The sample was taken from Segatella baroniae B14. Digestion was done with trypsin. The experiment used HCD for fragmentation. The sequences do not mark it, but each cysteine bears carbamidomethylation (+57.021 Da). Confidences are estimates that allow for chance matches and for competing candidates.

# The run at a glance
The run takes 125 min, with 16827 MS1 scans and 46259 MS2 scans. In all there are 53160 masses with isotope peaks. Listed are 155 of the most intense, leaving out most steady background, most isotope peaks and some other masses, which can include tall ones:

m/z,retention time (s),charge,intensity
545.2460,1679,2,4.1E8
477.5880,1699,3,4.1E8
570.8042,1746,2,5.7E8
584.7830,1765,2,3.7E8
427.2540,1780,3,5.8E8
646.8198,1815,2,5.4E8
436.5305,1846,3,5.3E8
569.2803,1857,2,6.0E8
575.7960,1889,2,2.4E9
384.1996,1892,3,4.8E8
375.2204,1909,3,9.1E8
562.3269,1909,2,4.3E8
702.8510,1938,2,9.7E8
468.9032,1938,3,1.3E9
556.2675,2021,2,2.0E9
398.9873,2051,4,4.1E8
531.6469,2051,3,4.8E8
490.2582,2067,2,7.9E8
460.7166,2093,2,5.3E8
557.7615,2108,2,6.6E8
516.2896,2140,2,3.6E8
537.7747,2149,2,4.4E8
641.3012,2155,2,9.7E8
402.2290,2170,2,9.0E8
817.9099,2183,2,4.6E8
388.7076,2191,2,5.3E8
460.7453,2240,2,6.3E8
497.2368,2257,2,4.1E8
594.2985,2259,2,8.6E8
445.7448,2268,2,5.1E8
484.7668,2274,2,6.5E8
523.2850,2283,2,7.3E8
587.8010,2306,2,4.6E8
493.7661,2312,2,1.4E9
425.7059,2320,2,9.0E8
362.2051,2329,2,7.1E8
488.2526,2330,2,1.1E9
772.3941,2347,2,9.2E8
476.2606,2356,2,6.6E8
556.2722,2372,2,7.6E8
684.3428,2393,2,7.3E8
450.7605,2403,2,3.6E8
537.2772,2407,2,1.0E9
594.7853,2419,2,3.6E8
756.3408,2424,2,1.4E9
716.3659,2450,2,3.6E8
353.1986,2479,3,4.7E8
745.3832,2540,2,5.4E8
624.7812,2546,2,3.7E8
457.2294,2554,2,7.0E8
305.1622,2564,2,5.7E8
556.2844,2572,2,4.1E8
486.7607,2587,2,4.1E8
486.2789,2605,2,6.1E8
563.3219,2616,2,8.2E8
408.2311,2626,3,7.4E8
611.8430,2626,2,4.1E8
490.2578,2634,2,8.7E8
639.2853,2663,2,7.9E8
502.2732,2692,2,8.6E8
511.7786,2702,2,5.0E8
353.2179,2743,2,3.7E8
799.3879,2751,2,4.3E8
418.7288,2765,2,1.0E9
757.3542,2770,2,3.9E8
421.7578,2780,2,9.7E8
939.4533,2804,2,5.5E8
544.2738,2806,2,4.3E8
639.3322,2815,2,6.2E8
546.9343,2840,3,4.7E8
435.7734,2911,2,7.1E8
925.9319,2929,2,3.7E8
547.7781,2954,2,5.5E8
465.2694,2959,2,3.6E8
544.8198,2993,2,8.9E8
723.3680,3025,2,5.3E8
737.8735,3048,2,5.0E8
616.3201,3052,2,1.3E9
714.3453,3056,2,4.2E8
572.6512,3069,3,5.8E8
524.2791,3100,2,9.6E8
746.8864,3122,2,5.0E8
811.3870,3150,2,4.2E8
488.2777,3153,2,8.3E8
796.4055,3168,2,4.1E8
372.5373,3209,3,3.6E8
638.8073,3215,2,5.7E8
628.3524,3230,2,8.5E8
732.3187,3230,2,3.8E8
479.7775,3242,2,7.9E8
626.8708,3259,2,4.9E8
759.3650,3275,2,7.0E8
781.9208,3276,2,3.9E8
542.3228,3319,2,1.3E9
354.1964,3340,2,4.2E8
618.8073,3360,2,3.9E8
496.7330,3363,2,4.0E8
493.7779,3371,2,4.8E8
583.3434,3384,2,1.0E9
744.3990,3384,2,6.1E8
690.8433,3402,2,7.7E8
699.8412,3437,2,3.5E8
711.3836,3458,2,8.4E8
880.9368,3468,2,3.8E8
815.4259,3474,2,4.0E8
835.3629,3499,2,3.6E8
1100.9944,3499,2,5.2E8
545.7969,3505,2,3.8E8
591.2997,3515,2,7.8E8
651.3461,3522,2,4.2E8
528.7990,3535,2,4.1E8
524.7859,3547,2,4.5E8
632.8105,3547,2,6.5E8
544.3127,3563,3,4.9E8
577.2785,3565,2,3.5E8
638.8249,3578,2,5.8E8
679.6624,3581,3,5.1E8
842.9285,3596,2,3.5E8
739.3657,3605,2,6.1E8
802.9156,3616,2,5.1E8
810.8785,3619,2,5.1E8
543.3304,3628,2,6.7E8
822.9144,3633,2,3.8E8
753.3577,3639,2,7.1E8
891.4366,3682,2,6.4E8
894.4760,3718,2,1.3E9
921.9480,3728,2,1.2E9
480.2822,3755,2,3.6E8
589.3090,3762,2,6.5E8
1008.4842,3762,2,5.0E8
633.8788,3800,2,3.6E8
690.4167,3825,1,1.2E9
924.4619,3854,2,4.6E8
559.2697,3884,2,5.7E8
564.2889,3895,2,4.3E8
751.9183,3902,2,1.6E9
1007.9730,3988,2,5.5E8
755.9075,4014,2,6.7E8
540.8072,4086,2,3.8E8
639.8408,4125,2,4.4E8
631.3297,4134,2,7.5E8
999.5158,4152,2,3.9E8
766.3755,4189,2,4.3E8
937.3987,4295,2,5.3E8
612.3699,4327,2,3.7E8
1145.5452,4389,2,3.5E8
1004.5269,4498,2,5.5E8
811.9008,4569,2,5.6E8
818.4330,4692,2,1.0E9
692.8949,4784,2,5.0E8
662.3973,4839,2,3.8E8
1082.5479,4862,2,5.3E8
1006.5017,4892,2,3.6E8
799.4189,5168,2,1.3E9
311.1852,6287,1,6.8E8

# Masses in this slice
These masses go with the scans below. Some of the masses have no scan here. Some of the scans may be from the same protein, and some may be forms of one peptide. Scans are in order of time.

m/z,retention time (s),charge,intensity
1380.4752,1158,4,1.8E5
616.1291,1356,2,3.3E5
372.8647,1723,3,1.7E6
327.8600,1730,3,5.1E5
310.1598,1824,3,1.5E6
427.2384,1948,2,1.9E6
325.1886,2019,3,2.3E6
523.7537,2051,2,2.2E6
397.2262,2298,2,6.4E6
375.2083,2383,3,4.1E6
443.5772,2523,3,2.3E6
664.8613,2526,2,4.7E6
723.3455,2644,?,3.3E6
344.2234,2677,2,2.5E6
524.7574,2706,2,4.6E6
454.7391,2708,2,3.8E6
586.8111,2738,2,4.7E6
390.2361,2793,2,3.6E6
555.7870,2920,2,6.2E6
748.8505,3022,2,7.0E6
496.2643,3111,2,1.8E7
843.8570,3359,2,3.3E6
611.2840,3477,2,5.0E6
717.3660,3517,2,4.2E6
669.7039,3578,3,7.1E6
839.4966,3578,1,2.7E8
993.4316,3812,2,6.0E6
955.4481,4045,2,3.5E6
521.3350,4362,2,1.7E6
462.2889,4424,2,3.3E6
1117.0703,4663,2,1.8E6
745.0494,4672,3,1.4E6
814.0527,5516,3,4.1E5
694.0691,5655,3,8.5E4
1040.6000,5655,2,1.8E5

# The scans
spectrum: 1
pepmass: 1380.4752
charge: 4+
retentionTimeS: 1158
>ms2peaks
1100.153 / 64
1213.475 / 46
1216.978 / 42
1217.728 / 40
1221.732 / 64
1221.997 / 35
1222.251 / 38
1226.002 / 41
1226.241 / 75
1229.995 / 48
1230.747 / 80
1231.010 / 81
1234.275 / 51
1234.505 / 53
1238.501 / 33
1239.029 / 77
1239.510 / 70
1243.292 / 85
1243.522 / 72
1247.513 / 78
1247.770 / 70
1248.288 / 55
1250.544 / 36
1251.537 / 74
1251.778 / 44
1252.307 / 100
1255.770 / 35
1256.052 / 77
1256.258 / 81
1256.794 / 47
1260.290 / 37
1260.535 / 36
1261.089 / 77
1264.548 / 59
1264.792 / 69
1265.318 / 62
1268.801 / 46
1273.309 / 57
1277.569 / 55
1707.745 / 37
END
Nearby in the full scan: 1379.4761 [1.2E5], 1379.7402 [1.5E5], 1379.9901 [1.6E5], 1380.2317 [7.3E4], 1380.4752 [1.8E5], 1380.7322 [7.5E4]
Interpretation: unknown

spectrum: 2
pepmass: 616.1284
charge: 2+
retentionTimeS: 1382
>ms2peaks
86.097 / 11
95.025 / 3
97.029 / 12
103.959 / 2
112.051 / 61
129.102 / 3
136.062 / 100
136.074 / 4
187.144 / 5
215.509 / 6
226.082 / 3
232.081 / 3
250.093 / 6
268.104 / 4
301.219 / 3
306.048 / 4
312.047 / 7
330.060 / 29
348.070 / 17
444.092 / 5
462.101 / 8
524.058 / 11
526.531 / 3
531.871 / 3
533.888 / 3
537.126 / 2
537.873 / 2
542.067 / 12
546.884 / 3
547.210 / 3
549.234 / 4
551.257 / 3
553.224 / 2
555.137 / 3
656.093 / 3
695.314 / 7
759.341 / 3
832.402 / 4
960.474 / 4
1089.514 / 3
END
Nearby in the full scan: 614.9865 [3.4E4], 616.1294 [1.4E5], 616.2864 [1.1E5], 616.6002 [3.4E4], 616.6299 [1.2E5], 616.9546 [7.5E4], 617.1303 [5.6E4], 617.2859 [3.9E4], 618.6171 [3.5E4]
Interpretation: unidentified

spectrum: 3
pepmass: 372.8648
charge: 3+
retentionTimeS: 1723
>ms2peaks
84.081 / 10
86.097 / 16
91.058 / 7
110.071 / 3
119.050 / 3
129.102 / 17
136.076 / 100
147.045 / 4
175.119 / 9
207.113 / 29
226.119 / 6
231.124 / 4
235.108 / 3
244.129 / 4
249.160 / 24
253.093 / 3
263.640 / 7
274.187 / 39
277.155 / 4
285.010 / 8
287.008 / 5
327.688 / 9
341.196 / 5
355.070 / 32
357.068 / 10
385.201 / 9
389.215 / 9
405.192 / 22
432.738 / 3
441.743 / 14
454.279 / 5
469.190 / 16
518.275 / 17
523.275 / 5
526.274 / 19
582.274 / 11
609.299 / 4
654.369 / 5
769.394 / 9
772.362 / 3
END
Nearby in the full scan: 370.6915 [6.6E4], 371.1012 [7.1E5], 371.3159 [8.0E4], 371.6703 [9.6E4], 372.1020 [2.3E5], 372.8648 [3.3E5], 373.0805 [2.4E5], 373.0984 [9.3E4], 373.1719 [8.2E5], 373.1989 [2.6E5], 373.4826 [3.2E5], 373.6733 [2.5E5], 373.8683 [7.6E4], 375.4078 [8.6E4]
Interpretation: AYLDKHDVR
How sure: high
Close rivals: none in contention
Protein: Threonine--tRNA ligase (thrS, D8DUN8, Segatella baroniae)
Fragment annotation: {"84.081": "imm(K-NH3)", "86.097": "imm(L/I)", "110.071": "imm(H)", "136.076": "imm(Y)", "175.119": "y1", "207.113": "a2", "235.108": "b2", "244.129": "internal DK", "249.160": "internal YL-CO", "253.093": "internal HD", "263.640": "y4++", "274.187": "y2", "277.155": "internal YL", "327.688": "y5++", "385.201": "y6++", "389.215": "y3", "432.738": "y7-H2O++", "441.743": "y7++", "523.275": "y8++", "526.274": "y4", "654.369": "y5", "769.394": "y6"}

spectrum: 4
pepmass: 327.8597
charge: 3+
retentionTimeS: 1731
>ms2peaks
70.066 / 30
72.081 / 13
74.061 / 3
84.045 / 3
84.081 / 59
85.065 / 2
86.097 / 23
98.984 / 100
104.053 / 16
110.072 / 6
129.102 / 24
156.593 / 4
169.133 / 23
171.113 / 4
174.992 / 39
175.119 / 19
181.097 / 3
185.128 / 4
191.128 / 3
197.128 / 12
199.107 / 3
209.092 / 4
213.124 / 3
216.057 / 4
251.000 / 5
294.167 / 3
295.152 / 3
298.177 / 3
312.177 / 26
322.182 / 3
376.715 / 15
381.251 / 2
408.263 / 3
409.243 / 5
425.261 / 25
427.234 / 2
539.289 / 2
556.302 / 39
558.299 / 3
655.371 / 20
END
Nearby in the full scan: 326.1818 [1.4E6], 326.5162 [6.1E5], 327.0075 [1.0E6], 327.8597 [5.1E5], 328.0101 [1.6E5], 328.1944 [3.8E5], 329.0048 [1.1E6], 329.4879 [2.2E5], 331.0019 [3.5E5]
Interpretation: KTPVMIHR
How sure: high
Close rivals: none in contention
Protein: Threonine--tRNA ligase (thrS, D8DUN8, Segatella baroniae)
Fragment annotation: {"70.066": "imm(P)", "72.081": "imm(V)", "74.061": "imm(T)", "84.081": "imm(K-NH3)", "86.097": "imm(L/I)", "104.053": "imm(M)", "110.072": "imm(H)", "156.593": "y2++", "169.133": "internal PV-CO", "171.113": "internal TP-CO", "175.119": "y1", "181.097": "internal TP-H2O", "197.128": "internal PV", "199.107": "internal TP", "213.124": "b2-NH3", "294.167": "y2-H2O", "295.152": "y2-NH3", "298.177": "internal TPV", "312.177": "y2", "322.182": "precursor-NH3+++", "376.715": "y6++", "408.263": "b4-H2O", "409.243": "b4-NH3", "425.261": "y3", "427.234": "y7++", "556.302": "y4", "655.371": "y5"}

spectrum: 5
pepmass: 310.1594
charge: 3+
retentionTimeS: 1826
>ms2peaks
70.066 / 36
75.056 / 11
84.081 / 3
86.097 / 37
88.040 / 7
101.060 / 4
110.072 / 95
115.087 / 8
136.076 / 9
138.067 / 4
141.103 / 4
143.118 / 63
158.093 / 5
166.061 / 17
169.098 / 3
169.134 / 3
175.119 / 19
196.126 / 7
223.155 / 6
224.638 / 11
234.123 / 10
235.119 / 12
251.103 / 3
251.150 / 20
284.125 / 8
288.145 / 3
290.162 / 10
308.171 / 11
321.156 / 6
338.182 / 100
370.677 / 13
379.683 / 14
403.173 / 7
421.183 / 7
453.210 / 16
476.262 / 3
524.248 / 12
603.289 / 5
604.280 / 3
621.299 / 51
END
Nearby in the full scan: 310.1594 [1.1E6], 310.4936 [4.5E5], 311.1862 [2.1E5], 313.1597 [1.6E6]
Interpretation: GIHPADYR
How sure: fairly high
Close rivals: none in contention
Fragment annotation: {"70.066": "imm(P)", "86.097": "imm(L/I)", "88.040": "imm(D)", "110.072": "imm(H)", "136.076": "imm(Y)", "141.103": "internal PA-CO", "143.118": "a2", "158.093": "y1-NH3", "169.098": "internal PA", "175.119": "y1", "223.155": "internal IH-CO", "235.119": "internal HP", "251.150": "internal IH", "284.125": "internal PAD", "290.162": "b3-H2O", "308.171": "b3", "321.156": "y2-NH3", "338.182": "y2", "370.677": "y6-H2O++", "379.683": "y6++", "421.183": "internal HPAD", "453.210": "y3", "476.262": "b5", "524.248": "y4", "603.289": "y5-H2O", "621.299": "y5"}

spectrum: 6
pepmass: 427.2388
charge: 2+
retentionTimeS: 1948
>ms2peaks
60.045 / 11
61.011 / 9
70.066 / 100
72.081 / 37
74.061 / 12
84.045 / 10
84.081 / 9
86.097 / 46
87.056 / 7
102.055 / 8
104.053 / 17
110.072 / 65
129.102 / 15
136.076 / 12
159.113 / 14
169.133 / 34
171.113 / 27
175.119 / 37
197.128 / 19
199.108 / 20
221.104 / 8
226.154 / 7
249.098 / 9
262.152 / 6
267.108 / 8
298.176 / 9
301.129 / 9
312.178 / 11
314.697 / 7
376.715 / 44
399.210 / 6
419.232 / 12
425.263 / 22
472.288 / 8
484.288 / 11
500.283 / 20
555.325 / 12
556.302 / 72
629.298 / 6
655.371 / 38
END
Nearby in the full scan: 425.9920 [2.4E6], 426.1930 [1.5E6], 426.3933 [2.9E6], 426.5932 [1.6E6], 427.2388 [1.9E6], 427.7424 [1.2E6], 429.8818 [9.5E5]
Against scan 4, this peptide measures about 128.09 Da lighter. Shared peaks include that scan's y1, y2, y3, y4, y5 and y6++.
Interpretation: TPVMIHR
How sure: high
Close rivals: none in contention
Protein: Threonine--tRNA ligase (thrS, D8DUN8, Segatella baroniae)
Fragment annotation: {"70.066": "imm(P)", "72.081": "imm(V)", "74.061": "a1", "86.097": "imm(L/I)", "104.053": "imm(M)", "110.072": "imm(H)", "169.133": "internal PV-CO", "171.113": "a2", "175.119": "y1", "197.128": "internal PV", "199.108": "b2", "298.176": "b3", "312.178": "y2", "376.715": "y6++", "425.263": "y3", "556.302": "y4", "655.371": "y5"}

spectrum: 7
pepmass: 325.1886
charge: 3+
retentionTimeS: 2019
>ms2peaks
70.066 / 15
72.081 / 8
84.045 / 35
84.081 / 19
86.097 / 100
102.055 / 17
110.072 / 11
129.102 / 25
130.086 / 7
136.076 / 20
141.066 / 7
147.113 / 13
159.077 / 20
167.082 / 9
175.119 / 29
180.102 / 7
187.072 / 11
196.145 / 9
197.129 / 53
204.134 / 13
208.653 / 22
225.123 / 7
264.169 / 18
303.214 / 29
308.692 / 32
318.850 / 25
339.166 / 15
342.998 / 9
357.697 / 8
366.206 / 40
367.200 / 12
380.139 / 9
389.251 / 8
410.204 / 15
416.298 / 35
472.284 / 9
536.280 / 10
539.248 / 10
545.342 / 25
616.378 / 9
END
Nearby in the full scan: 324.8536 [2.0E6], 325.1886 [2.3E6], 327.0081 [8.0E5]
Interpretation: QLDAELKR at M+1
How sure: high
Close rivals: none in contention
Protein: DNA-directed RNA polymerase (rpoB_1, D8E068, Segatella baroniae)
Fragment annotation: {"84.045": "imm(E-H2O)", "84.081": "imm(K-NH3)", "86.097": "imm(L/I)", "102.055": "imm(E)", "159.077": "internal DA-CO", "175.119": "y1", "187.072": "internal DA", "208.653": "y3++", "225.123": "b2-NH3", "264.169": "y4-H2O++", "303.214": "y2", "308.692": "y5++", "318.850": "precursor-H2O+++", "339.166": "b3-H2O", "357.697": "y6-NH3++", "366.206": "y6++", "410.204": "b4-H2O", "416.298": "y3", "539.248": "b5-H2O", "545.342": "y4", "616.378": "y5"}

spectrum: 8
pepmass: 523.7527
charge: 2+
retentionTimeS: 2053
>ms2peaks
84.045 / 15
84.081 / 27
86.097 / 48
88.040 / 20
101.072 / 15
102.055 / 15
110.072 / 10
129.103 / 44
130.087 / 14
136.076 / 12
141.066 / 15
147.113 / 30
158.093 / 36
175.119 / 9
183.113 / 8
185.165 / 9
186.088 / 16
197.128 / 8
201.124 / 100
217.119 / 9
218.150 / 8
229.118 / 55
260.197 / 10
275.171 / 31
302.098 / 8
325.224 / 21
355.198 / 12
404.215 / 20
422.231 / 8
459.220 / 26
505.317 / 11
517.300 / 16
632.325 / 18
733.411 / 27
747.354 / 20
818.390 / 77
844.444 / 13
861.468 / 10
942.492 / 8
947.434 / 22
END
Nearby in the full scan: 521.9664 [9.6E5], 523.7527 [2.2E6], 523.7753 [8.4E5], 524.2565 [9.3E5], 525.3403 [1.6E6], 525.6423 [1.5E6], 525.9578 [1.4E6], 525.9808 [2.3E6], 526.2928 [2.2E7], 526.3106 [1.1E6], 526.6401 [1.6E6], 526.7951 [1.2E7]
Interpretation: VEADDIEGAK
How sure: high
Close rivals: none in contention
Protein: MotA/TolQ/ExbB proton channel family protein (PBR_1625, D8DVL9, Segatella baroniae)
Fragment annotation: {"84.045": "imm(E-H2O)", "84.081": "imm(K-NH3)", "86.097": "imm(L/I)", "88.040": "imm(D)", "102.055": "imm(E)", "129.103": "y1-H2O", "130.087": "y1-NH3", "147.113": "y1", "201.124": "a2", "218.150": "y2", "229.118": "b2", "275.171": "y3", "302.098": "internal ADD", "404.215": "y4", "517.300": "y5", "632.325": "y6", "747.354": "y7", "818.390": "y8", "947.434": "y9"}

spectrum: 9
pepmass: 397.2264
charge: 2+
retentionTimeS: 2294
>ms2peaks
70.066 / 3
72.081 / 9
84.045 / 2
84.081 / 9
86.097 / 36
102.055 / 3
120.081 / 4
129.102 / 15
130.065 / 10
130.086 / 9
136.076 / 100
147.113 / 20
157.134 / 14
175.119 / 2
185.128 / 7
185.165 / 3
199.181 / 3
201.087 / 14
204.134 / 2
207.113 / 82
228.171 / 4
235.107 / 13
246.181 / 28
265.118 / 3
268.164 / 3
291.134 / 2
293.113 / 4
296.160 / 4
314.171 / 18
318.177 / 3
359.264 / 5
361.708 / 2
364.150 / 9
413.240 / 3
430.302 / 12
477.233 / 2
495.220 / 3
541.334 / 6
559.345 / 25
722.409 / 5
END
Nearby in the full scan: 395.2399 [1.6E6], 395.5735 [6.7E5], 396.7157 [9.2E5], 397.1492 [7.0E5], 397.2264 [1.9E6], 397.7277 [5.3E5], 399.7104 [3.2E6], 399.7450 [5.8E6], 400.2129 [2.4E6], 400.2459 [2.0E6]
Interpretation: AYEAIVK
How sure: high
Close rivals: none in contention
Protein: DNA-directed RNA polymerase (rpoB_1, D8E068, Segatella baroniae)
Fragment annotation: {"72.081": "imm(V)", "84.045": "imm(E-H2O)", "84.081": "imm(K-NH3)", "86.097": "imm(L/I)", "102.055": "imm(E)", "129.102": "y1-H2O", "130.086": "y1-NH3", "136.076": "imm(Y)", "147.113": "y1", "157.134": "internal AI-CO", "185.128": "internal AI", "201.087": "internal EA", "207.113": "a2", "228.171": "y2-H2O", "235.107": "b2", "246.181": "y2", "265.118": "internal YE-CO", "293.113": "internal YE", "296.160": "internal EAI-H2O", "314.171": "internal EAI", "359.264": "y3", "361.708": "y6++", "364.150": "b3", "413.240": "internal EAIV", "430.302": "y4", "477.233": "internal YEAI", "541.334": "y5-H2O", "559.345": "y5", "722.409": "y6"}

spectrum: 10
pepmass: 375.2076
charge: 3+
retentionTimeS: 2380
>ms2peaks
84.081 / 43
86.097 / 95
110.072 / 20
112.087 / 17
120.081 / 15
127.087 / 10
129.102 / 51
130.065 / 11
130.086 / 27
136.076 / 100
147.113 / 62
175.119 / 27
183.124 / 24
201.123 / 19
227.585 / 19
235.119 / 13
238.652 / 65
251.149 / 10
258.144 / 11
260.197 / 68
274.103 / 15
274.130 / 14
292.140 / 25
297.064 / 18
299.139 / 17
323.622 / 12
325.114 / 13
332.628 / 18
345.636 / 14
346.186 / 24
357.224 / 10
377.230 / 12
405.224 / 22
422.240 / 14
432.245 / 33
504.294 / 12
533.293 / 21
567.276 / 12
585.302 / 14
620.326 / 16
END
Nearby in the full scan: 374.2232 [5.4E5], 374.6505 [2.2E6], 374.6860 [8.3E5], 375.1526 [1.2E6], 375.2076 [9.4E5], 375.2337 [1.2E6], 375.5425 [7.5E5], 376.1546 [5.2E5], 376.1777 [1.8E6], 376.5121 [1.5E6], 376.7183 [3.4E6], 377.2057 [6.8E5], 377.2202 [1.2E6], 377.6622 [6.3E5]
Interpretation: GPHLVSTGDIK
How sure: high
Close rivals: none in contention
Protein: Threonine--tRNA ligase (thrS, D8DUN8, Segatella baroniae)
Fragment annotation: {"84.081": "imm(K-NH3)", "86.097": "imm(L/I)", "110.072": "imm(H)", "127.087": "a2", "129.102": "y1-H2O", "130.086": "y1-NH3", "147.113": "y1", "235.119": "internal PH", "251.149": "internal HL", "258.144": "y5-H2O++", "260.197": "y2", "274.103": "internal TGD", "274.130": "b3-H2O", "292.140": "b3", "377.230": "a4", "405.224": "b4", "432.245": "y4", "504.294": "b5", "533.293": "y5", "620.326": "y6"}

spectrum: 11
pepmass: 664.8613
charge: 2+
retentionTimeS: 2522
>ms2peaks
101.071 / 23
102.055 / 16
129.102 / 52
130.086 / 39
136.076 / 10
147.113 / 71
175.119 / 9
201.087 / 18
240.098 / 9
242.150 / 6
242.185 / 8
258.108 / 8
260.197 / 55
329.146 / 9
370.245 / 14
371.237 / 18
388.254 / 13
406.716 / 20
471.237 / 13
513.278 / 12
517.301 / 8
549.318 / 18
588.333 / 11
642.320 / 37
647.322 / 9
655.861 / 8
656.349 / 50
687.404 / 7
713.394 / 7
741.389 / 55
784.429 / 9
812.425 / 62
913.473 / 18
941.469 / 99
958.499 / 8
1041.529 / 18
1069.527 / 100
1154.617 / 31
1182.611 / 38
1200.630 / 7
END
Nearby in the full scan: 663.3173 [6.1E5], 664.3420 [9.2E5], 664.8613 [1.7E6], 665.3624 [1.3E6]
Interpretation: RINEEVAEQLK
How sure: high
Close rivals: none in contention
Protein: Threonine--tRNA ligase (thrS, D8DUN8, Segatella baroniae)
Fragment annotation: {"101.071": "imm(Q)", "102.055": "imm(E)", "129.102": "y1-H2O", "130.086": "y1-NH3", "147.113": "y1", "201.087": "internal AE", "240.098": "internal EQ-H2O", "242.150": "internal QL", "242.185": "y2-H2O", "258.108": "internal EQ", "260.197": "y2", "329.146": "internal AEQ", "370.245": "y3-H2O", "388.254": "y3", "406.716": "b7++", "471.237": "b8++", "513.278": "b4", "517.301": "y4", "588.333": "y5", "642.320": "b5", "655.861": "precursor-H2O++", "656.349": "precursor-NH3++", "687.404": "y6", "713.394": "a6", "741.389": "b6", "784.429": "a7", "812.425": "b7", "913.473": "a8", "941.469": "b8", "1041.529": "y9-H2O", "1069.527": "b9", "1154.617": "a10", "1182.611": "b10"}

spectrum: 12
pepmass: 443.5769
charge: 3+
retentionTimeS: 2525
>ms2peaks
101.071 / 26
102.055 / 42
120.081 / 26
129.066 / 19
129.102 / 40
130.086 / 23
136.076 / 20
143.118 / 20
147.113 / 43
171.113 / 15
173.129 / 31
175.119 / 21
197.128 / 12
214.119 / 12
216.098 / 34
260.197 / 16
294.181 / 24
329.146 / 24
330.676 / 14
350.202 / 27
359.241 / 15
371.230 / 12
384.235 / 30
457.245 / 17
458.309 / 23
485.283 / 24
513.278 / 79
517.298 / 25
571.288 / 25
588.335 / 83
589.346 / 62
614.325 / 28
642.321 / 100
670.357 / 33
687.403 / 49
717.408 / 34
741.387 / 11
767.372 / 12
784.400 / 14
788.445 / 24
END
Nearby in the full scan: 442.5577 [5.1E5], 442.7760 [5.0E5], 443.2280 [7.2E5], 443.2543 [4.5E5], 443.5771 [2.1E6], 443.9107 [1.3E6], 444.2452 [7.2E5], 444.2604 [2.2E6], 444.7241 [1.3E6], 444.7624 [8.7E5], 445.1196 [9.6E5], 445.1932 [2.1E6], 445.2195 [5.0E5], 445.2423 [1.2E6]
The same neutral mass as scan 11, in a different charge state and at about the same time. The peaks in common include that scan's b4, b5, b6, y1, y2, y4, y5 and y6.
Interpretation: RINEEVAEQLK
How sure: high
Close rivals: none in contention
Protein: Threonine--tRNA ligase (thrS, D8DUN8, Segatella baroniae)
Fragment annotation: {"101.071": "imm(Q)", "102.055": "imm(E)", "129.102": "y1-H2O", "130.086": "y1-NH3", "147.113": "y1", "260.197": "y2", "329.146": "internal AEQ", "371.230": "y3-NH3", "384.235": "b3", "485.283": "a4", "513.278": "b4", "517.298": "y4", "588.335": "y5", "614.325": "a5", "642.321": "b5", "687.403": "y6", "741.387": "b6"}
Probable co-eluting peptide: VAQMVIAR [z=2] - b2 171.113, y1 175.119, y3 359.241, y4 458.309, y5 589.346, y6 717.408, y7 788.445

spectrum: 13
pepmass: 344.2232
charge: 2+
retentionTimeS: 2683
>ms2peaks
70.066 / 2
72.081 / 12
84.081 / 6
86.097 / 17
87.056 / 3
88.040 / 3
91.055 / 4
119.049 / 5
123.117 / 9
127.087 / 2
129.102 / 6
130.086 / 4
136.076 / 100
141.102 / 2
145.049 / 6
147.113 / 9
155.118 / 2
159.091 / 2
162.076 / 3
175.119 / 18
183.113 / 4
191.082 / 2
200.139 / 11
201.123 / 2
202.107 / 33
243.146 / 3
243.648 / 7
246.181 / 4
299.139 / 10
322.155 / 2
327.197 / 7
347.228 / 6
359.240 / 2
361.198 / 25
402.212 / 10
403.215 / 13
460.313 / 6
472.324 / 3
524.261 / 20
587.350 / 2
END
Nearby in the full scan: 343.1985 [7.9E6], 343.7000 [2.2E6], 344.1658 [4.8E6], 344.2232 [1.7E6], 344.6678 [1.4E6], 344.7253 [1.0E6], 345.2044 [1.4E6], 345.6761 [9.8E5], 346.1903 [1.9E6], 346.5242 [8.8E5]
Interpretation: GLGLSIK
How sure: fairly high
Close rivals: none in contention
Protein: DNA-directed RNA polymerase (rpoB_1, D8E068, Segatella baroniae)
Fragment annotation: {"84.081": "imm(K-NH3)", "86.097": "imm(L/I)", "129.102": "y1-H2O", "130.086": "y1-NH3", "147.113": "y1", "200.139": "a3", "347.228": "y3", "460.313": "y4"}

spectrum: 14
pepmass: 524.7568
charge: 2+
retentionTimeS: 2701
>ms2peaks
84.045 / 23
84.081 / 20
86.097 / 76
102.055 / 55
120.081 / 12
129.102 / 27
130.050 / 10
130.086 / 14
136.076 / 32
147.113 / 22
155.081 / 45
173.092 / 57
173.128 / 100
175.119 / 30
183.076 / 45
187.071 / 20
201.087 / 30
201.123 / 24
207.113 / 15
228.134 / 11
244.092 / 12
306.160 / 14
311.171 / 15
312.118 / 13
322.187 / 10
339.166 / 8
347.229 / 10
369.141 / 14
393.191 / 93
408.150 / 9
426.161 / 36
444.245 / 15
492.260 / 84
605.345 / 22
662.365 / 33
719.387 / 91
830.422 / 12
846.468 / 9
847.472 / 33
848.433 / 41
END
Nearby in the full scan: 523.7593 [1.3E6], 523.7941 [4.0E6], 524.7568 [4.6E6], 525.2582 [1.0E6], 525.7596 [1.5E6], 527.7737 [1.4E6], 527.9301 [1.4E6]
Interpretation: EAEGGLVSMR
How sure: high
Close rivals: none in contention
Protein: Threonine--tRNA ligase (thrS, D8DUN8, Segatella baroniae)
Fragment annotation: {"84.045": "imm(E-H2O)", "86.097": "imm(L/I)", "102.055": "a1", "173.092": "a2", "175.119": "y1", "183.076": "b2-H2O", "187.071": "internal EG", "201.087": "b2", "228.134": "internal GGL", "244.092": "internal EGG", "306.160": "y2", "312.118": "b3-H2O", "369.141": "b4-H2O", "393.191": "y3", "426.161": "b5-H2O", "492.260": "y4", "605.345": "y5", "662.365": "y6", "719.387": "y7", "830.422": "y8-H2O", "848.433": "y8"}

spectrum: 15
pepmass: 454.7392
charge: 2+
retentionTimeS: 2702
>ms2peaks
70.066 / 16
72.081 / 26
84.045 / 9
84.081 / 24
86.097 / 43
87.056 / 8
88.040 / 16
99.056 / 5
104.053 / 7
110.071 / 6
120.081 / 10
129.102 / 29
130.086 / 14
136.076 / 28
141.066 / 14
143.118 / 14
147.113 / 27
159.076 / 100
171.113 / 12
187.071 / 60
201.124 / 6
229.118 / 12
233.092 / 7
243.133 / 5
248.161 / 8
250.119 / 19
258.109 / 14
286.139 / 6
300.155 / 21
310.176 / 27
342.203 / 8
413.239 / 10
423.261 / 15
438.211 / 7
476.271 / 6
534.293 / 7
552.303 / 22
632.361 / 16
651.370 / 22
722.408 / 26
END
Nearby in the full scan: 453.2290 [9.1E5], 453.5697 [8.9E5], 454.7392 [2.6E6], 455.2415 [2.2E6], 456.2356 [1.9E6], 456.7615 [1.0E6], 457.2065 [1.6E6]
Interpretation: DAAVELYK
How sure: high
Close rivals: none in contention
Protein: Threonine--tRNA ligase (thrS, D8DUN8, Segatella baroniae)
Fragment annotation: {"72.081": "imm(V)", "84.045": "imm(E-H2O)", "84.081": "imm(K-NH3)", "86.097": "imm(L/I)", "88.040": "a1", "129.102": "y1-H2O", "130.086": "y1-NH3", "136.076": "imm(Y)", "143.118": "internal AV-CO", "147.113": "y1", "159.076": "a2", "171.113": "internal AV", "187.071": "b2", "201.124": "internal VE-CO", "229.118": "internal VE", "243.133": "internal EL", "258.109": "b3", "300.155": "internal AVE", "310.176": "y2", "342.203": "internal VEL", "413.239": "internal AVEL", "423.261": "y3", "534.293": "y4-H2O", "552.303": "y4", "651.370": "y5", "722.408": "y6"}

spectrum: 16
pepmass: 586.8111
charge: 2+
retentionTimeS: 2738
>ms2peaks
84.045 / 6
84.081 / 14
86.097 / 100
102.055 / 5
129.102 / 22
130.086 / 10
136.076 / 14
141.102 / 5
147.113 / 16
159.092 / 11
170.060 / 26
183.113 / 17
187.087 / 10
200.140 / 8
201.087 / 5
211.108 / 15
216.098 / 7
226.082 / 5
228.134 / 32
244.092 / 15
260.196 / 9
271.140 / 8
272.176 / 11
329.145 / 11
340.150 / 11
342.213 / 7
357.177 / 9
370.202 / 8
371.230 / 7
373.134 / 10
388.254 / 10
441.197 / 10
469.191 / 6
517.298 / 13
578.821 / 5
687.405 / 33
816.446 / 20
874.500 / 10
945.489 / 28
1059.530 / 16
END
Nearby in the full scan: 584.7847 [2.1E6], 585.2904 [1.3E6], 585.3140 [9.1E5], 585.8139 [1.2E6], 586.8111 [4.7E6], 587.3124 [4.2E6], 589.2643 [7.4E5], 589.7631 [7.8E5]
Relative to scan 11, the neutral mass is about 156.10 Da lighter. Shared peaks include scan 11's y1, y2, y3, y4 and y6. Shifted by that mass: scan 11's b4 to 357.177 (b3 here).
Interpretation: INEEVAEQLK
How sure: high
Close rivals: none in contention
Protein: Threonine--tRNA ligase (thrS, D8DUN8, Segatella baroniae)
Fragment annotation: {"84.045": "imm(E-H2O)", "84.081": "imm(K-NH3)", "86.097": "imm(L/I)", "102.055": "imm(E)", "129.102": "y1-H2O", "130.086": "y1-NH3", "147.113": "y1", "200.140": "a2", "201.087": "internal AE", "211.108": "b2-NH3", "216.098": "internal NE-CO", "226.082": "internal NE-H2O", "228.134": "b2", "244.092": "internal NE", "260.196": "y2", "329.145": "internal AEQ", "340.150": "b3-NH3", "357.177": "b3", "371.230": "y3-NH3", "373.134": "internal NEE", "388.254": "y3", "469.191": "b4-NH3", "517.298": "y4", "687.405": "y6", "816.446": "y7", "945.489": "y8", "1059.530": "y9"}

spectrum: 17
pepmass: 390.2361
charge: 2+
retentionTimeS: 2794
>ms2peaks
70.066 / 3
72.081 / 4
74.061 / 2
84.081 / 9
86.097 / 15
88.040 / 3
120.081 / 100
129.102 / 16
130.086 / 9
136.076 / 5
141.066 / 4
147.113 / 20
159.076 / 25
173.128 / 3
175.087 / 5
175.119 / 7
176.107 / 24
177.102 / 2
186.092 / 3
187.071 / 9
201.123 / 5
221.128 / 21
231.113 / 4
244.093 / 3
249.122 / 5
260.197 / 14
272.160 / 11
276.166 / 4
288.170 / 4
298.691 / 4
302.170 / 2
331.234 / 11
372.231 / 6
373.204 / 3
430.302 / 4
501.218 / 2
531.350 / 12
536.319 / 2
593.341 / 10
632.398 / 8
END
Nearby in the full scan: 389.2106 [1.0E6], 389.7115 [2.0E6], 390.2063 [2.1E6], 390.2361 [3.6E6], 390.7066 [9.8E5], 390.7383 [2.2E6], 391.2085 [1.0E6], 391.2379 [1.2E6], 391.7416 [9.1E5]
Interpretation: FTTVALK
How sure: high
Close rivals: none in contention
Protein: DNA-directed RNA polymerase (rpoB_1, D8E068, Segatella baroniae)
Fragment annotation: {"72.081": "imm(V)", "74.061": "imm(T)", "84.081": "imm(K-NH3)", "86.097": "imm(L/I)", "120.081": "imm(F)", "129.102": "y1-H2O", "130.086": "y1-NH3", "147.113": "y1", "173.128": "internal TV-CO", "201.123": "internal TV", "221.128": "a2", "231.113": "b2-H2O", "249.122": "b2", "260.197": "y2", "272.160": "internal TVA", "302.170": "internal TTV", "331.234": "y3", "430.302": "y4", "531.350": "y5", "632.398": "y6"}

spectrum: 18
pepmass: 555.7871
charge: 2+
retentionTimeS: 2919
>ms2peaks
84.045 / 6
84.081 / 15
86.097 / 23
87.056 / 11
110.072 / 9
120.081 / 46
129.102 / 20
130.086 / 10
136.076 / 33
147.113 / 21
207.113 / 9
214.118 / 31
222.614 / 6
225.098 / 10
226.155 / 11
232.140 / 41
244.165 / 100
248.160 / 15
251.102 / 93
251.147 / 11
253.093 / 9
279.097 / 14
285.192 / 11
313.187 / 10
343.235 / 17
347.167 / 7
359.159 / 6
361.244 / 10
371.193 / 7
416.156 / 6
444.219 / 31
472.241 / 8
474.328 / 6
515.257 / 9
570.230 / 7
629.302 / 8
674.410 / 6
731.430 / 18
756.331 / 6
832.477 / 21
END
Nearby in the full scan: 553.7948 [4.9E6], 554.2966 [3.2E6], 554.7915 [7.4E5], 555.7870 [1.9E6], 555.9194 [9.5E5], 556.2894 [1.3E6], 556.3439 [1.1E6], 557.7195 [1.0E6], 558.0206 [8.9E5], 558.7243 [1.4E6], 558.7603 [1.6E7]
Interpretation: DYTGAEIITK
How sure: high
Close rivals: none in contention
Protein: DNA-directed RNA polymerase (rpoB_1, D8E068, Segatella baroniae)
Fragment annotation: {"84.045": "imm(E-H2O)", "84.081": "imm(K-NH3)", "86.097": "imm(L/I)", "129.102": "y1-H2O", "130.086": "y1-NH3", "136.076": "imm(Y)", "147.113": "y1", "248.160": "y2", "251.102": "a2", "279.097": "b2", "343.235": "y3-H2O", "359.159": "internal TGAE", "361.244": "y3", "371.193": "internal GAEI", "474.328": "y4", "674.410": "y6", "731.430": "y7", "832.477": "y8"}
Probable co-eluting peptide: DHYATVSFNNAPDGR [z=3] - y2 232.140, b2 253.093, y3 347.167, b3 416.156, y4 444.219, y5 515.257, y6 629.302

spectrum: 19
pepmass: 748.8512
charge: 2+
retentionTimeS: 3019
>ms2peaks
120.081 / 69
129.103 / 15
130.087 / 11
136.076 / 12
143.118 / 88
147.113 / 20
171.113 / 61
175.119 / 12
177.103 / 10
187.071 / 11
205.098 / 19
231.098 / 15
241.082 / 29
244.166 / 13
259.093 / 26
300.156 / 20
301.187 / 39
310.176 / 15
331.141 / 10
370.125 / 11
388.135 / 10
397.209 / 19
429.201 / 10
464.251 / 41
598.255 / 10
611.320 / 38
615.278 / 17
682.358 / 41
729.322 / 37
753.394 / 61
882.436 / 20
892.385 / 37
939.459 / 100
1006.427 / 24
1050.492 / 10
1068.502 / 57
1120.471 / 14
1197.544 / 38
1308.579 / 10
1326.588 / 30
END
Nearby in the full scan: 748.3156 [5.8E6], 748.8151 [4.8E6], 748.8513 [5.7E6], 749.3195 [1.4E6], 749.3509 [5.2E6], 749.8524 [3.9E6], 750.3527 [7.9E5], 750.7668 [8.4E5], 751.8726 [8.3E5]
Interpretation: AVEEEGEAAFYGPK
How sure: high
Close rivals: none in contention
Protein: Threonine--tRNA ligase (thrS, D8DUN8, Segatella baroniae)
Fragment annotation: {"120.081": "imm(F)", "129.103": "y1-H2O", "130.087": "y1-NH3", "136.076": "imm(Y)", "143.118": "a2", "147.113": "y1", "171.113": "b2", "187.071": "internal EG", "231.098": "internal EE-CO", "241.082": "internal EE-H2O", "244.166": "y2", "259.093": "internal EE", "300.156": "b3", "301.187": "y3", "370.125": "internal EEE-H2O", "388.135": "internal EEE", "429.201": "b4", "464.251": "y4", "611.320": "y5", "682.358": "y6", "753.394": "y7", "882.436": "y8", "939.459": "y9", "1050.492": "y10-H2O", "1068.502": "y10", "1197.544": "y11", "1308.579": "y12-H2O", "1326.588": "y12"}

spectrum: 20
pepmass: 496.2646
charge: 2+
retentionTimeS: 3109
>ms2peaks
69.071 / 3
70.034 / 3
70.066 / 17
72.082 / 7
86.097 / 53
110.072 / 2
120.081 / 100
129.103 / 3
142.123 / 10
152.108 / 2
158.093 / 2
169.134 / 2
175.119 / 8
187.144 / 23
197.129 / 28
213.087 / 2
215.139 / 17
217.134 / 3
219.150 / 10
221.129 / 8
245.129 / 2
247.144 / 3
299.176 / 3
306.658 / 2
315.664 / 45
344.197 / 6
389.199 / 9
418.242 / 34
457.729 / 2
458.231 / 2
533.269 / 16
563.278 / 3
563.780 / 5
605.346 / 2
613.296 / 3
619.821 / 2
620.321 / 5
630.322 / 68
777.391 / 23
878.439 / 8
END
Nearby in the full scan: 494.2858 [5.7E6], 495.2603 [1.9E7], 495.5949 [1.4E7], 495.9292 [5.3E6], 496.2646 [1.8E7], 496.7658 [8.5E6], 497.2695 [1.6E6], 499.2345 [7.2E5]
Interpretation: ITFPDGSVR
How sure: high
Close rivals: none in contention
Protein: Threonine--tRNA ligase (thrS, D8DUN8, Segatella baroniae)
Fragment annotation: {"70.066": "imm(P)", "72.082": "imm(V)", "86.097": "imm(L/I)", "120.081": "imm(F)", "158.093": "y1-NH3", "175.119": "y1", "187.144": "a2", "197.129": "b2-H2O", "213.087": "internal PD", "215.139": "b2", "217.134": "internal FP-CO", "245.129": "internal FP", "306.658": "y6-H2O++", "315.664": "y6++", "344.197": "b3-H2O", "389.199": "y7++", "418.242": "y4", "533.269": "y5", "613.296": "b6-H2O", "630.322": "y6", "777.391": "y7", "878.439": "y8"}

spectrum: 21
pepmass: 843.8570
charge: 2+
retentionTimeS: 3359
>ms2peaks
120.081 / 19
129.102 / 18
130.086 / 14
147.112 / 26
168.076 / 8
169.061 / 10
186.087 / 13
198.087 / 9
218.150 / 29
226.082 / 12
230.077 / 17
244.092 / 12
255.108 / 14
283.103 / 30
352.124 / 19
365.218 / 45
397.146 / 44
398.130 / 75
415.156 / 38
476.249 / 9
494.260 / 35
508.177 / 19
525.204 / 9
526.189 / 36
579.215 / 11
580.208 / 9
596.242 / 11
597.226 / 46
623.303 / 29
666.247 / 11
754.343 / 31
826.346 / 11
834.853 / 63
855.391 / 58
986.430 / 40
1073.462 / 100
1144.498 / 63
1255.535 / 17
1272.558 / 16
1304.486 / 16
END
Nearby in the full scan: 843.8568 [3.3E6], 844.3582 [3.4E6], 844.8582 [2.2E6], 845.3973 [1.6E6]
Interpretation: QGGGDQASMTMEEFAK
How sure: high
Close rivals: none in contention
Protein: Threonine--tRNA ligase (thrS, D8DUN8, Segatella baroniae)
Fragment annotation: {"120.081": "imm(F)", "129.102": "y1-H2O", "130.086": "y1-NH3", "147.112": "y1", "168.076": "b2-H2O", "169.061": "b2-NH3", "186.087": "b2", "218.150": "y2", "226.082": "b3-NH3", "230.077": "internal GGD", "244.092": "internal DQ", "283.103": "b4-NH3", "365.218": "y3", "397.146": "b5-H2O", "398.130": "b5-NH3", "415.156": "b5", "476.249": "y4-H2O", "494.260": "y4", "525.204": "b6-H2O", "526.189": "b6-NH3", "596.242": "b7-H2O", "597.226": "b7-NH3", "623.303": "y5", "754.343": "y6", "834.853": "precursor-H2O++", "855.391": "y7", "986.430": "y8", "1073.462": "y9", "1144.498": "y10", "1255.535": "y11-NH3", "1272.558": "y11", "1304.486": "b13-H2O"}

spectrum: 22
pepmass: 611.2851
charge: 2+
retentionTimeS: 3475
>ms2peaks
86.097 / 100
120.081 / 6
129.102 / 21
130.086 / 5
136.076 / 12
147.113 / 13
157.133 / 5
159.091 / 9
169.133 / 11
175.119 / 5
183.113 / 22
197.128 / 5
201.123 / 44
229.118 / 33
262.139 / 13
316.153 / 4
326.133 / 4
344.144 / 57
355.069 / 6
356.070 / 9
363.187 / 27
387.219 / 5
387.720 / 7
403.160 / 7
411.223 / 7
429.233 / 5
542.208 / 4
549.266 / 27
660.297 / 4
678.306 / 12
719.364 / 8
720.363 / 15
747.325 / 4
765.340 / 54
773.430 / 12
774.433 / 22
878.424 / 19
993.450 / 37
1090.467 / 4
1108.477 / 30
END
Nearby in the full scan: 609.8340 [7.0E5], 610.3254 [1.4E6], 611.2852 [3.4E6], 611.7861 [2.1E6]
Interpretation: LDDLSEWTDK
How sure: high
Close rivals: none in contention
Protein: DNA-directed RNA polymerase (rpoB_1, D8E068, Segatella baroniae)
Fragment annotation: {"86.097": "imm(L/I)", "129.102": "y1-H2O", "130.086": "y1-NH3", "147.113": "y1", "159.091": "imm(W)", "201.123": "a2", "229.118": "b2", "262.139": "y2", "316.153": "a3", "326.133": "b3-H2O", "344.144": "b3", "363.187": "y3", "403.160": "internal SEW", "549.266": "y4", "660.297": "y5-H2O", "678.306": "y5", "747.325": "y6-H2O", "765.340": "y6", "878.424": "y7", "993.450": "y8", "1090.467": "y9-H2O", "1108.477": "y9"}

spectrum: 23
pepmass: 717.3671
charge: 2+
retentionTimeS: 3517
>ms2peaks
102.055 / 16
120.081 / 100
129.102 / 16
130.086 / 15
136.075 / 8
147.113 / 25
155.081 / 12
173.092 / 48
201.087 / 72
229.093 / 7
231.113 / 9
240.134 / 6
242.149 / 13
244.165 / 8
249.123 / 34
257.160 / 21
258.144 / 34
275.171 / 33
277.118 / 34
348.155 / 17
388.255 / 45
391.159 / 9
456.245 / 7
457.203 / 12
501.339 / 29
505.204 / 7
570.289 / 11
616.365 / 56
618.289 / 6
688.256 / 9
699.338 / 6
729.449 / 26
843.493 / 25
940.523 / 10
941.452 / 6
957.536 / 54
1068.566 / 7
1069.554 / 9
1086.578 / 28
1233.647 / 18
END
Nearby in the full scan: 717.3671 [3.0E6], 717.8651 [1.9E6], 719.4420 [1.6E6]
Interpretation: AEFENNIDIIQK
How sure: high
Close rivals: none in contention
Protein: Threonine--tRNA ligase (thrS, D8DUN8, Segatella baroniae)
Fragment annotation: {"102.055": "imm(E)", "120.081": "imm(F)", "129.102": "y1-H2O", "130.086": "y1-NH3", "147.113": "y1", "173.092": "a2", "201.087": "b2", "229.093": "internal NN", "242.149": "internal IQ", "249.123": "internal EF-CO", "257.160": "y2-H2O", "258.144": "y2-NH3", "275.171": "y2", "277.118": "internal EF", "348.155": "b3", "388.255": "y3", "391.159": "internal FEN", "456.245": "internal NIDI", "457.203": "internal NNID", "501.339": "y4", "505.204": "internal FENN", "616.365": "y5", "688.256": "b6-NH3", "729.449": "y6", "843.493": "y7", "957.536": "y8", "1068.566": "y9-H2O", "1069.554": "y9-NH3", "1086.578": "y9", "1233.647": "y10"}

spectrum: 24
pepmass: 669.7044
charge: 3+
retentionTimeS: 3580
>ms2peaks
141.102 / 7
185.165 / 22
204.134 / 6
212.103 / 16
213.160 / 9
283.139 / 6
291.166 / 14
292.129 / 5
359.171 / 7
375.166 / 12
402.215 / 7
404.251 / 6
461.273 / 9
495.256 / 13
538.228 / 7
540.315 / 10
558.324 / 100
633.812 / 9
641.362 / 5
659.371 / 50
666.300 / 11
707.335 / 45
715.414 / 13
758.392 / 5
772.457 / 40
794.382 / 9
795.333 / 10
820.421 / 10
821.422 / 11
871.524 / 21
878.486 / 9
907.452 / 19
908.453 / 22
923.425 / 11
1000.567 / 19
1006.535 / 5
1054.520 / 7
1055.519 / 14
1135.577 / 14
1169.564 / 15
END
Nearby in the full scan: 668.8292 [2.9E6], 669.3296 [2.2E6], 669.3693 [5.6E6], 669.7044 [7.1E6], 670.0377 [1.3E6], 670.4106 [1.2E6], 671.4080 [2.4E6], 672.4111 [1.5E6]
Interpretation: VLKPYNYQEVITPGIGSK at M+1
How sure: high
Close rivals: none in contention
Protein: Threonine--tRNA ligase (thrS, D8DUN8, Segatella baroniae)
Fragment annotation: {"185.165": "a2", "213.160": "b2", "291.166": "y3", "292.129": "internal YQ", "375.166": "internal PYN", "404.251": "y4", "461.273": "y5", "495.256": "b8-NH3++", "538.228": "internal PYNY", "540.315": "y6-H2O", "558.324": "y6", "641.362": "y7-H2O", "659.371": "y7", "715.414": "b6", "772.457": "y8", "795.333": "internal PYNYQE", "871.524": "y9", "1000.567": "y10", "1006.535": "b8", "1135.577": "b9"}

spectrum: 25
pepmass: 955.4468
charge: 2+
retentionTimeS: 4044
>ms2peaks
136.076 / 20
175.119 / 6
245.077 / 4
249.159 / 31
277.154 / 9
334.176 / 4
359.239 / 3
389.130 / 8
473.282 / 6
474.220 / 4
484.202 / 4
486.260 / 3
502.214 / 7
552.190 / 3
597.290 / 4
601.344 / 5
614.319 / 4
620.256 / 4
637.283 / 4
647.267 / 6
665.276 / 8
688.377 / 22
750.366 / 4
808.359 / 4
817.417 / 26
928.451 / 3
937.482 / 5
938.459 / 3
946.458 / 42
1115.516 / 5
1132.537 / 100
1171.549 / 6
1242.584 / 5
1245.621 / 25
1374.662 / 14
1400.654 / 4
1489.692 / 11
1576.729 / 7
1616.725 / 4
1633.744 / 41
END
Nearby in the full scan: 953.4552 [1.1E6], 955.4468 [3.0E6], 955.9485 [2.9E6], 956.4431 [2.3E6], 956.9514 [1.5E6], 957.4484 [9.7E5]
Interpretation: YIGSDEIWEESQNAIR
How sure: high
Close rivals: none in contention
Protein: Threonine--tRNA ligase (thrS, D8DUN8, Segatella baroniae)
Fragment annotation: {"136.076": "imm(Y)", "175.119": "y1", "245.077": "internal DE", "249.159": "a2", "277.154": "b2", "334.176": "b3", "359.239": "y3", "389.130": "internal GSDE", "473.282": "y4", "601.344": "y5", "637.283": "a6", "647.267": "b6-H2O", "665.276": "b6", "688.377": "y6", "817.417": "y7", "928.451": "y8-H2O", "946.458": "y8", "1115.516": "y9-NH3", "1132.537": "y9", "1245.621": "y10", "1374.662": "y11", "1489.692": "y12", "1576.729": "y13", "1616.725": "y14-NH3", "1633.744": "y14"}

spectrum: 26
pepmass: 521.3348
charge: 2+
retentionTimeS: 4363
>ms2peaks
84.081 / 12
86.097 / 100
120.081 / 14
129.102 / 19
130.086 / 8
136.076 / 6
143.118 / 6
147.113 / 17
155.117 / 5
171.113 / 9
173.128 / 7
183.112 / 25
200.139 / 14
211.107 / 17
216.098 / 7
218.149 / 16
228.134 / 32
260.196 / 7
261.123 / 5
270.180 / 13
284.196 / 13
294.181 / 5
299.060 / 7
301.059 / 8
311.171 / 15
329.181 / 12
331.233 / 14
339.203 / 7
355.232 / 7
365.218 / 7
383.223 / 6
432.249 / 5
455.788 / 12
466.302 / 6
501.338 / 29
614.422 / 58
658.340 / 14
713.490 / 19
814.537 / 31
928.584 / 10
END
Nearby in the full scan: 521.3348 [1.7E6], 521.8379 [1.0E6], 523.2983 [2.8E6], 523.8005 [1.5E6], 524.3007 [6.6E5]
Interpretation: LNTVLGLLAK
How sure: high
Close rivals: none in contention
Protein: Cell division protein FtsA (ftsA, D8DUA2, Segatella baroniae)
Fragment annotation: {"84.081": "imm(K-NH3)", "86.097": "imm(L/I)", "129.102": "y1-H2O", "130.086": "y1-NH3", "143.118": "internal LG-CO", "147.113": "y1", "171.113": "internal LG", "200.139": "a2", "211.107": "b2-NH3", "216.098": "internal NT", "218.149": "y2", "228.134": "b2", "270.180": "internal VLG", "284.196": "internal LGL", "311.171": "b3-H2O", "329.181": "b3", "331.233": "y3", "355.232": "internal GLLA", "455.788": "y9-H2O++", "501.338": "y5", "614.422": "y6", "713.490": "y7", "814.537": "y8", "928.584": "y9"}

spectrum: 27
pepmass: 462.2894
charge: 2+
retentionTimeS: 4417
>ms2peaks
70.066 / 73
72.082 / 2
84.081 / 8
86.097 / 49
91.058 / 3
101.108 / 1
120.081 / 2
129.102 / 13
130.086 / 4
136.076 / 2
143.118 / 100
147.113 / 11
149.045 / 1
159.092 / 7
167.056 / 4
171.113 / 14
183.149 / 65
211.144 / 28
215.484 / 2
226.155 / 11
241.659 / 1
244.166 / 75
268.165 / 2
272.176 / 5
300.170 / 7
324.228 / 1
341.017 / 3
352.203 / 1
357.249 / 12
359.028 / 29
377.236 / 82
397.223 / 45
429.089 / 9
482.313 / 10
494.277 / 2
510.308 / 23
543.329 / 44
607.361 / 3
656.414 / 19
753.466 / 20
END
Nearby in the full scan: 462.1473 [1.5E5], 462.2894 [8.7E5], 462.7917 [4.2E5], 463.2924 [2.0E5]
Interpretation: GLPIWLPK
How sure: high
Close rivals: none in contention
Protein: Threonine--tRNA ligase (thrS, D8DUN8, Segatella baroniae)
Fragment annotation: {"70.066": "imm(P)", "84.081": "imm(K-NH3)", "86.097": "imm(L/I)", "101.108": "imm(K)", "129.102": "y1-H2O", "130.086": "y1-NH3", "143.118": "a2", "147.113": "y1", "159.092": "imm(W)", "171.113": "b2", "183.149": "internal LP-CO", "211.144": "internal LP", "226.155": "y2-H2O", "244.166": "y2", "268.165": "b3", "272.176": "internal IW-CO", "300.170": "internal IW", "324.228": "internal LPI", "357.249": "y3", "377.236": "y6++", "397.223": "internal PIW", "510.308": "internal LPIW", "543.329": "y4", "607.361": "internal PIWLP", "656.414": "y5", "753.466": "y6"}

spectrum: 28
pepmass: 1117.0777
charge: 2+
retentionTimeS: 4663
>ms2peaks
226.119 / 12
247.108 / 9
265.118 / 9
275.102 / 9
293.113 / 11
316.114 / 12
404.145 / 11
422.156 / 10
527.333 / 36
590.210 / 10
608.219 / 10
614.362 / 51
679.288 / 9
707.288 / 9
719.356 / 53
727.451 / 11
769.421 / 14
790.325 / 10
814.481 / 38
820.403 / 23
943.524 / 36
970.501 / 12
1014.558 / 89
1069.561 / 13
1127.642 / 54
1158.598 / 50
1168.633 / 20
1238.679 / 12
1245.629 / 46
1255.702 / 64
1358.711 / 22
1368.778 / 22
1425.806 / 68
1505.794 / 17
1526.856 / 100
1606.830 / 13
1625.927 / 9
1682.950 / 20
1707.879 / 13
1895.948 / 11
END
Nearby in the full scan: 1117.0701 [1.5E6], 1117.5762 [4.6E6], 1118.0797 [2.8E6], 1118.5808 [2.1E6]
Interpretation: EYEEGVTGLQIAESISPALAR
How sure: fairly high
Close rivals: none in contention
Protein: Threonine--tRNA ligase (thrS, D8DUN8, Segatella baroniae)
Fragment annotation: {"265.118": "a2", "275.102": "b2-H2O", "293.113": "b2", "316.114": "internal EEG", "404.145": "b3-H2O", "422.156": "b3", "527.333": "y5", "590.210": "b5-H2O", "608.219": "b5", "614.362": "y6", "707.288": "b6", "727.451": "y7", "790.325": "b7-H2O", "814.481": "y8", "943.524": "y9", "1014.558": "y10", "1127.642": "y11", "1238.679": "y12-NH3", "1255.702": "y12", "1368.778": "y13", "1425.806": "y14", "1526.856": "y15", "1625.927": "y16", "1682.950": "y17"}
Probable co-eluting peptide: LPQSTTTFLSPQITPMTGWK [z=2] - y6 719.356, y7 820.403, y10 1158.598, y11 1245.629, y12 1358.711, y14 1606.830, y15 1707.879, y17 1895.948

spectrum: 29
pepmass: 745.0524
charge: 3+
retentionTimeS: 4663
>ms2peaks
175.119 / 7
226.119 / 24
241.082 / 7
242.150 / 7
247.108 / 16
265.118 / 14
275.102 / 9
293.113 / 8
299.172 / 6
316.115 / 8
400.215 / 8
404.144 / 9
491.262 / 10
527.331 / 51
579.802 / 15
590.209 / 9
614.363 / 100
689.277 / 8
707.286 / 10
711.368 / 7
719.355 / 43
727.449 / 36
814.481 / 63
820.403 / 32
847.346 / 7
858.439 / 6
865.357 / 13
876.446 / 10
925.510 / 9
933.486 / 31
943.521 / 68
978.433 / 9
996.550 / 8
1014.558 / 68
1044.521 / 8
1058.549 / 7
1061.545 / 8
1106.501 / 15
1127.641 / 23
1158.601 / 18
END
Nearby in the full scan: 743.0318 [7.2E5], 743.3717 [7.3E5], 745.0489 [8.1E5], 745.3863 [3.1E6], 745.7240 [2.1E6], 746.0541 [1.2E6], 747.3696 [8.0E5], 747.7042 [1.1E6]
Same neutral mass as scan 28, in a different charge state and at about the same time. The peaks in common include scan 28's b6, y5, y6, y7, y8, y9, y10 and y11.
Interpretation: EYEEGVTGLQIAESISPALAR
How sure: high
Close rivals: none in contention
Protein: Threonine--tRNA ligase (thrS, D8DUN8, Segatella baroniae)
Fragment annotation: {"175.119": "y1", "242.150": "internal LQ", "265.118": "a2", "275.102": "b2-H2O", "293.113": "b2", "299.172": "y6-NH3++", "316.115": "internal EEG", "404.144": "b3-H2O", "527.331": "y5", "590.209": "b5-H2O", "614.363": "y6", "689.277": "b6-H2O", "707.286": "b6", "727.449": "y7", "814.481": "y8", "847.346": "b8-H2O", "865.357": "b8", "925.510": "y9-H2O", "943.521": "y9", "978.433": "b9", "996.550": "y10-H2O", "1014.558": "y10", "1106.501": "b10", "1127.641": "y11"}
Probable co-eluting peptide: LPQSTTTFLSPQITPMTGWK [z=3] - y4 491.262, y6 719.355, y7 820.403, b8 876.446, y8 933.486, y9 1061.545, y10 1158.601

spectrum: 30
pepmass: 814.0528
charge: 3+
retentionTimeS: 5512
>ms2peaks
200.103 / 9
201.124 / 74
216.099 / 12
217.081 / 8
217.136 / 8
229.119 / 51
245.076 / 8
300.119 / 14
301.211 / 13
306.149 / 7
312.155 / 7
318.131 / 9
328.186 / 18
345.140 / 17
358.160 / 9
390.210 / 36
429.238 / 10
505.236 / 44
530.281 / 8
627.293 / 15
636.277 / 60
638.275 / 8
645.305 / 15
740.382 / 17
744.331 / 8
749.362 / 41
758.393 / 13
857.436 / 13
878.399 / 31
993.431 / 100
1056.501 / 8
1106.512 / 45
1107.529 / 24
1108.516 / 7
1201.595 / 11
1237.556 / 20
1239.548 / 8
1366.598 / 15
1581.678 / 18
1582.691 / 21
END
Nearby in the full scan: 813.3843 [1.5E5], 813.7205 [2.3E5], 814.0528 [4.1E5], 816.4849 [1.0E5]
Interpretation: DLVTDTIVSQEMIDELMDTNR at M+2
How sure: high
Close rivals: none in contention
Protein: Cell division protein FtsA (ftsA, D8DUA2, Segatella baroniae)
Fragment annotation: {"201.124": "a2", "216.099": "internal SQ", "217.081": "internal TD", "229.119": "b2", "245.076": "internal DE", "300.119": "internal TDT-H2O", "318.131": "internal TDT", "328.186": "b3", "345.140": "internal SQE", "358.160": "internal IDE", "390.210": "y3", "429.238": "b4", "505.236": "y4", "627.293": "b6-H2O", "636.277": "y5", "645.305": "b6", "740.382": "b7-H2O", "749.362": "y6", "758.393": "b7", "878.399": "y7", "993.431": "y8", "1106.512": "y9", "1201.595": "b11", "1237.556": "y10", "1366.598": "y11", "1581.678": "y13", "1582.691": "y13 isotope"}

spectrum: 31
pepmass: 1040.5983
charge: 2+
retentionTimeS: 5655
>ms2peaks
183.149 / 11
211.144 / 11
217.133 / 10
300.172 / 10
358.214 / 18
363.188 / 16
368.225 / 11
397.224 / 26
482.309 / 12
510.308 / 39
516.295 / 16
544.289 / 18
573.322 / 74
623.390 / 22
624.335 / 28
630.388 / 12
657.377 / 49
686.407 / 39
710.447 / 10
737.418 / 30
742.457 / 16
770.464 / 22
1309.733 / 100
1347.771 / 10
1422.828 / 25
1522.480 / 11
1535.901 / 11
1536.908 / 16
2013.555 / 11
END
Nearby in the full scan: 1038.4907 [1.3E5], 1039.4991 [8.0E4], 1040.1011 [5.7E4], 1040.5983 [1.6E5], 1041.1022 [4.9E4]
Interpretation: FPLWLIPDQVAILPISEK at M+1
How sure: fairly high
Close rivals: none in contention
Protein: Threonine--tRNA ligase (thrS, D8DUN8, Segatella baroniae)
Fragment annotation: {"183.149": "internal PL-CO", "211.144": "internal PL", "217.133": "a2", "300.172": "internal LW", "358.214": "b3", "363.188": "y3", "397.224": "internal PLW", "510.308": "internal PLWL", "516.295": "a4", "544.289": "b4", "573.322": "y5", "623.390": "internal PLWLI", "624.335": "internal PDQVAI", "657.377": "b5", "686.407": "y6", "770.464": "b6", "1309.733": "y12", "1422.828": "y13", "1535.901": "y14", "1536.908": "y14 isotope"}

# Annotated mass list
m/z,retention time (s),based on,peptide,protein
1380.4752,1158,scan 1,no label,-
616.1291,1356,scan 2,no label,-
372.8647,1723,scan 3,AYLDKHDVR,thrS
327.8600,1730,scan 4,KTPVMIHR,thrS
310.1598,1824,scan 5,GIHPADYR,-
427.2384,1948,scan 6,TPVMIHR,thrS
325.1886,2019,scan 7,QLDAELKR at M+1,DNA-directed RNA polymerase (D8E068)
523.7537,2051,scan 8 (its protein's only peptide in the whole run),VEADDIEGAK,MotA/TolQ/ExbB proton channel family protein (D8DVL9) (rests on one peptide)
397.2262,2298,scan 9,AYEAIVK,DNA-directed RNA polymerase (D8E068)
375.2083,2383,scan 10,GPHLVSTGDIK,thrS
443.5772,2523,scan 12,RINEEVAEQLK,thrS
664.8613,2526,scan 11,RINEEVAEQLK,thrS
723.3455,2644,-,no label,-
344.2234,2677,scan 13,GLGLSIK,DNA-directed RNA polymerase (D8E068)
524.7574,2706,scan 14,EAEGGLVSMR,thrS
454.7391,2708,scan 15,DAAVELYK,thrS
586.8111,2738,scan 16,INEEVAEQLK,thrS
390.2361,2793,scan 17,FTTVALK,DNA-directed RNA polymerase (D8E068)
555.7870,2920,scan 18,DYTGAEIITK,DNA-directed RNA polymerase (D8E068)
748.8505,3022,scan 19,AVEEEGEAAFYGPK,thrS
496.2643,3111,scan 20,ITFPDGSVR,thrS
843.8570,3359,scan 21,QGGGDQASMTMEEFAK,thrS
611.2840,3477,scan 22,LDDLSEWTDK,DNA-directed RNA polymerase (D8E068)
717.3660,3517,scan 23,AEFENNIDIIQK,thrS
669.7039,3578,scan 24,VLKPYNYQEVITPGIGSK at M+1,thrS
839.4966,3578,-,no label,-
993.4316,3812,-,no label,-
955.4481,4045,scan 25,YIGSDEIWEESQNAIR,thrS
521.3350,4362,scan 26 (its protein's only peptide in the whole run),LNTVLGLLAK,ftsA (rests on one peptide)
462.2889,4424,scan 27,GLPIWLPK,thrS
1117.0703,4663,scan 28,EYEEGVTGLQIAESISPALAR,thrS
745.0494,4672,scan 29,EYEEGVTGLQIAESISPALAR,thrS
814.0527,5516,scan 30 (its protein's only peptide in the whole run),DLVTDTIVSQEMIDELMDTNR at M+2,ftsA (rests on one peptide)
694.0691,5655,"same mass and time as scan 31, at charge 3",FPLWLIPDQVAILPISEK at M+1,thrS
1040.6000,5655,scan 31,FPLWLIPDQVAILPISEK at M+1,thrS

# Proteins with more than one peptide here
- Scans 3, 4, 6, 10, 11, 12, 14, 15, 16, 19, 20, 21, 23, 24, 25, 27, 28, 29 and 31: 17 peptides of Threonine--tRNA ligase (thrS, D8DUN8, Segatella baroniae). These scans cover residues 4-33, 54-61, 185-195, 264-271, 286-303, 400-411, 436-451, 461-474, 514-521, 542-559, 569-577, 609-618 and 620-646 of its 654 residues.
- Scans 7, 9, 13, 17, 18 and 22: 6 peptides of DNA-directed RNA polymerase (rpoB_1, D8E068, Segatella baroniae). These scans cover residues 15-24, 28-34, 69-76, 183-192, 295-301 and 323-329 of its 331 residues.
- Scans 26 and 30: 2 peptides of Cell division protein FtsA (ftsA, D8DUA2, Segatella baroniae). These scans cover residues 95-115 and 368-377 of its 487 residues.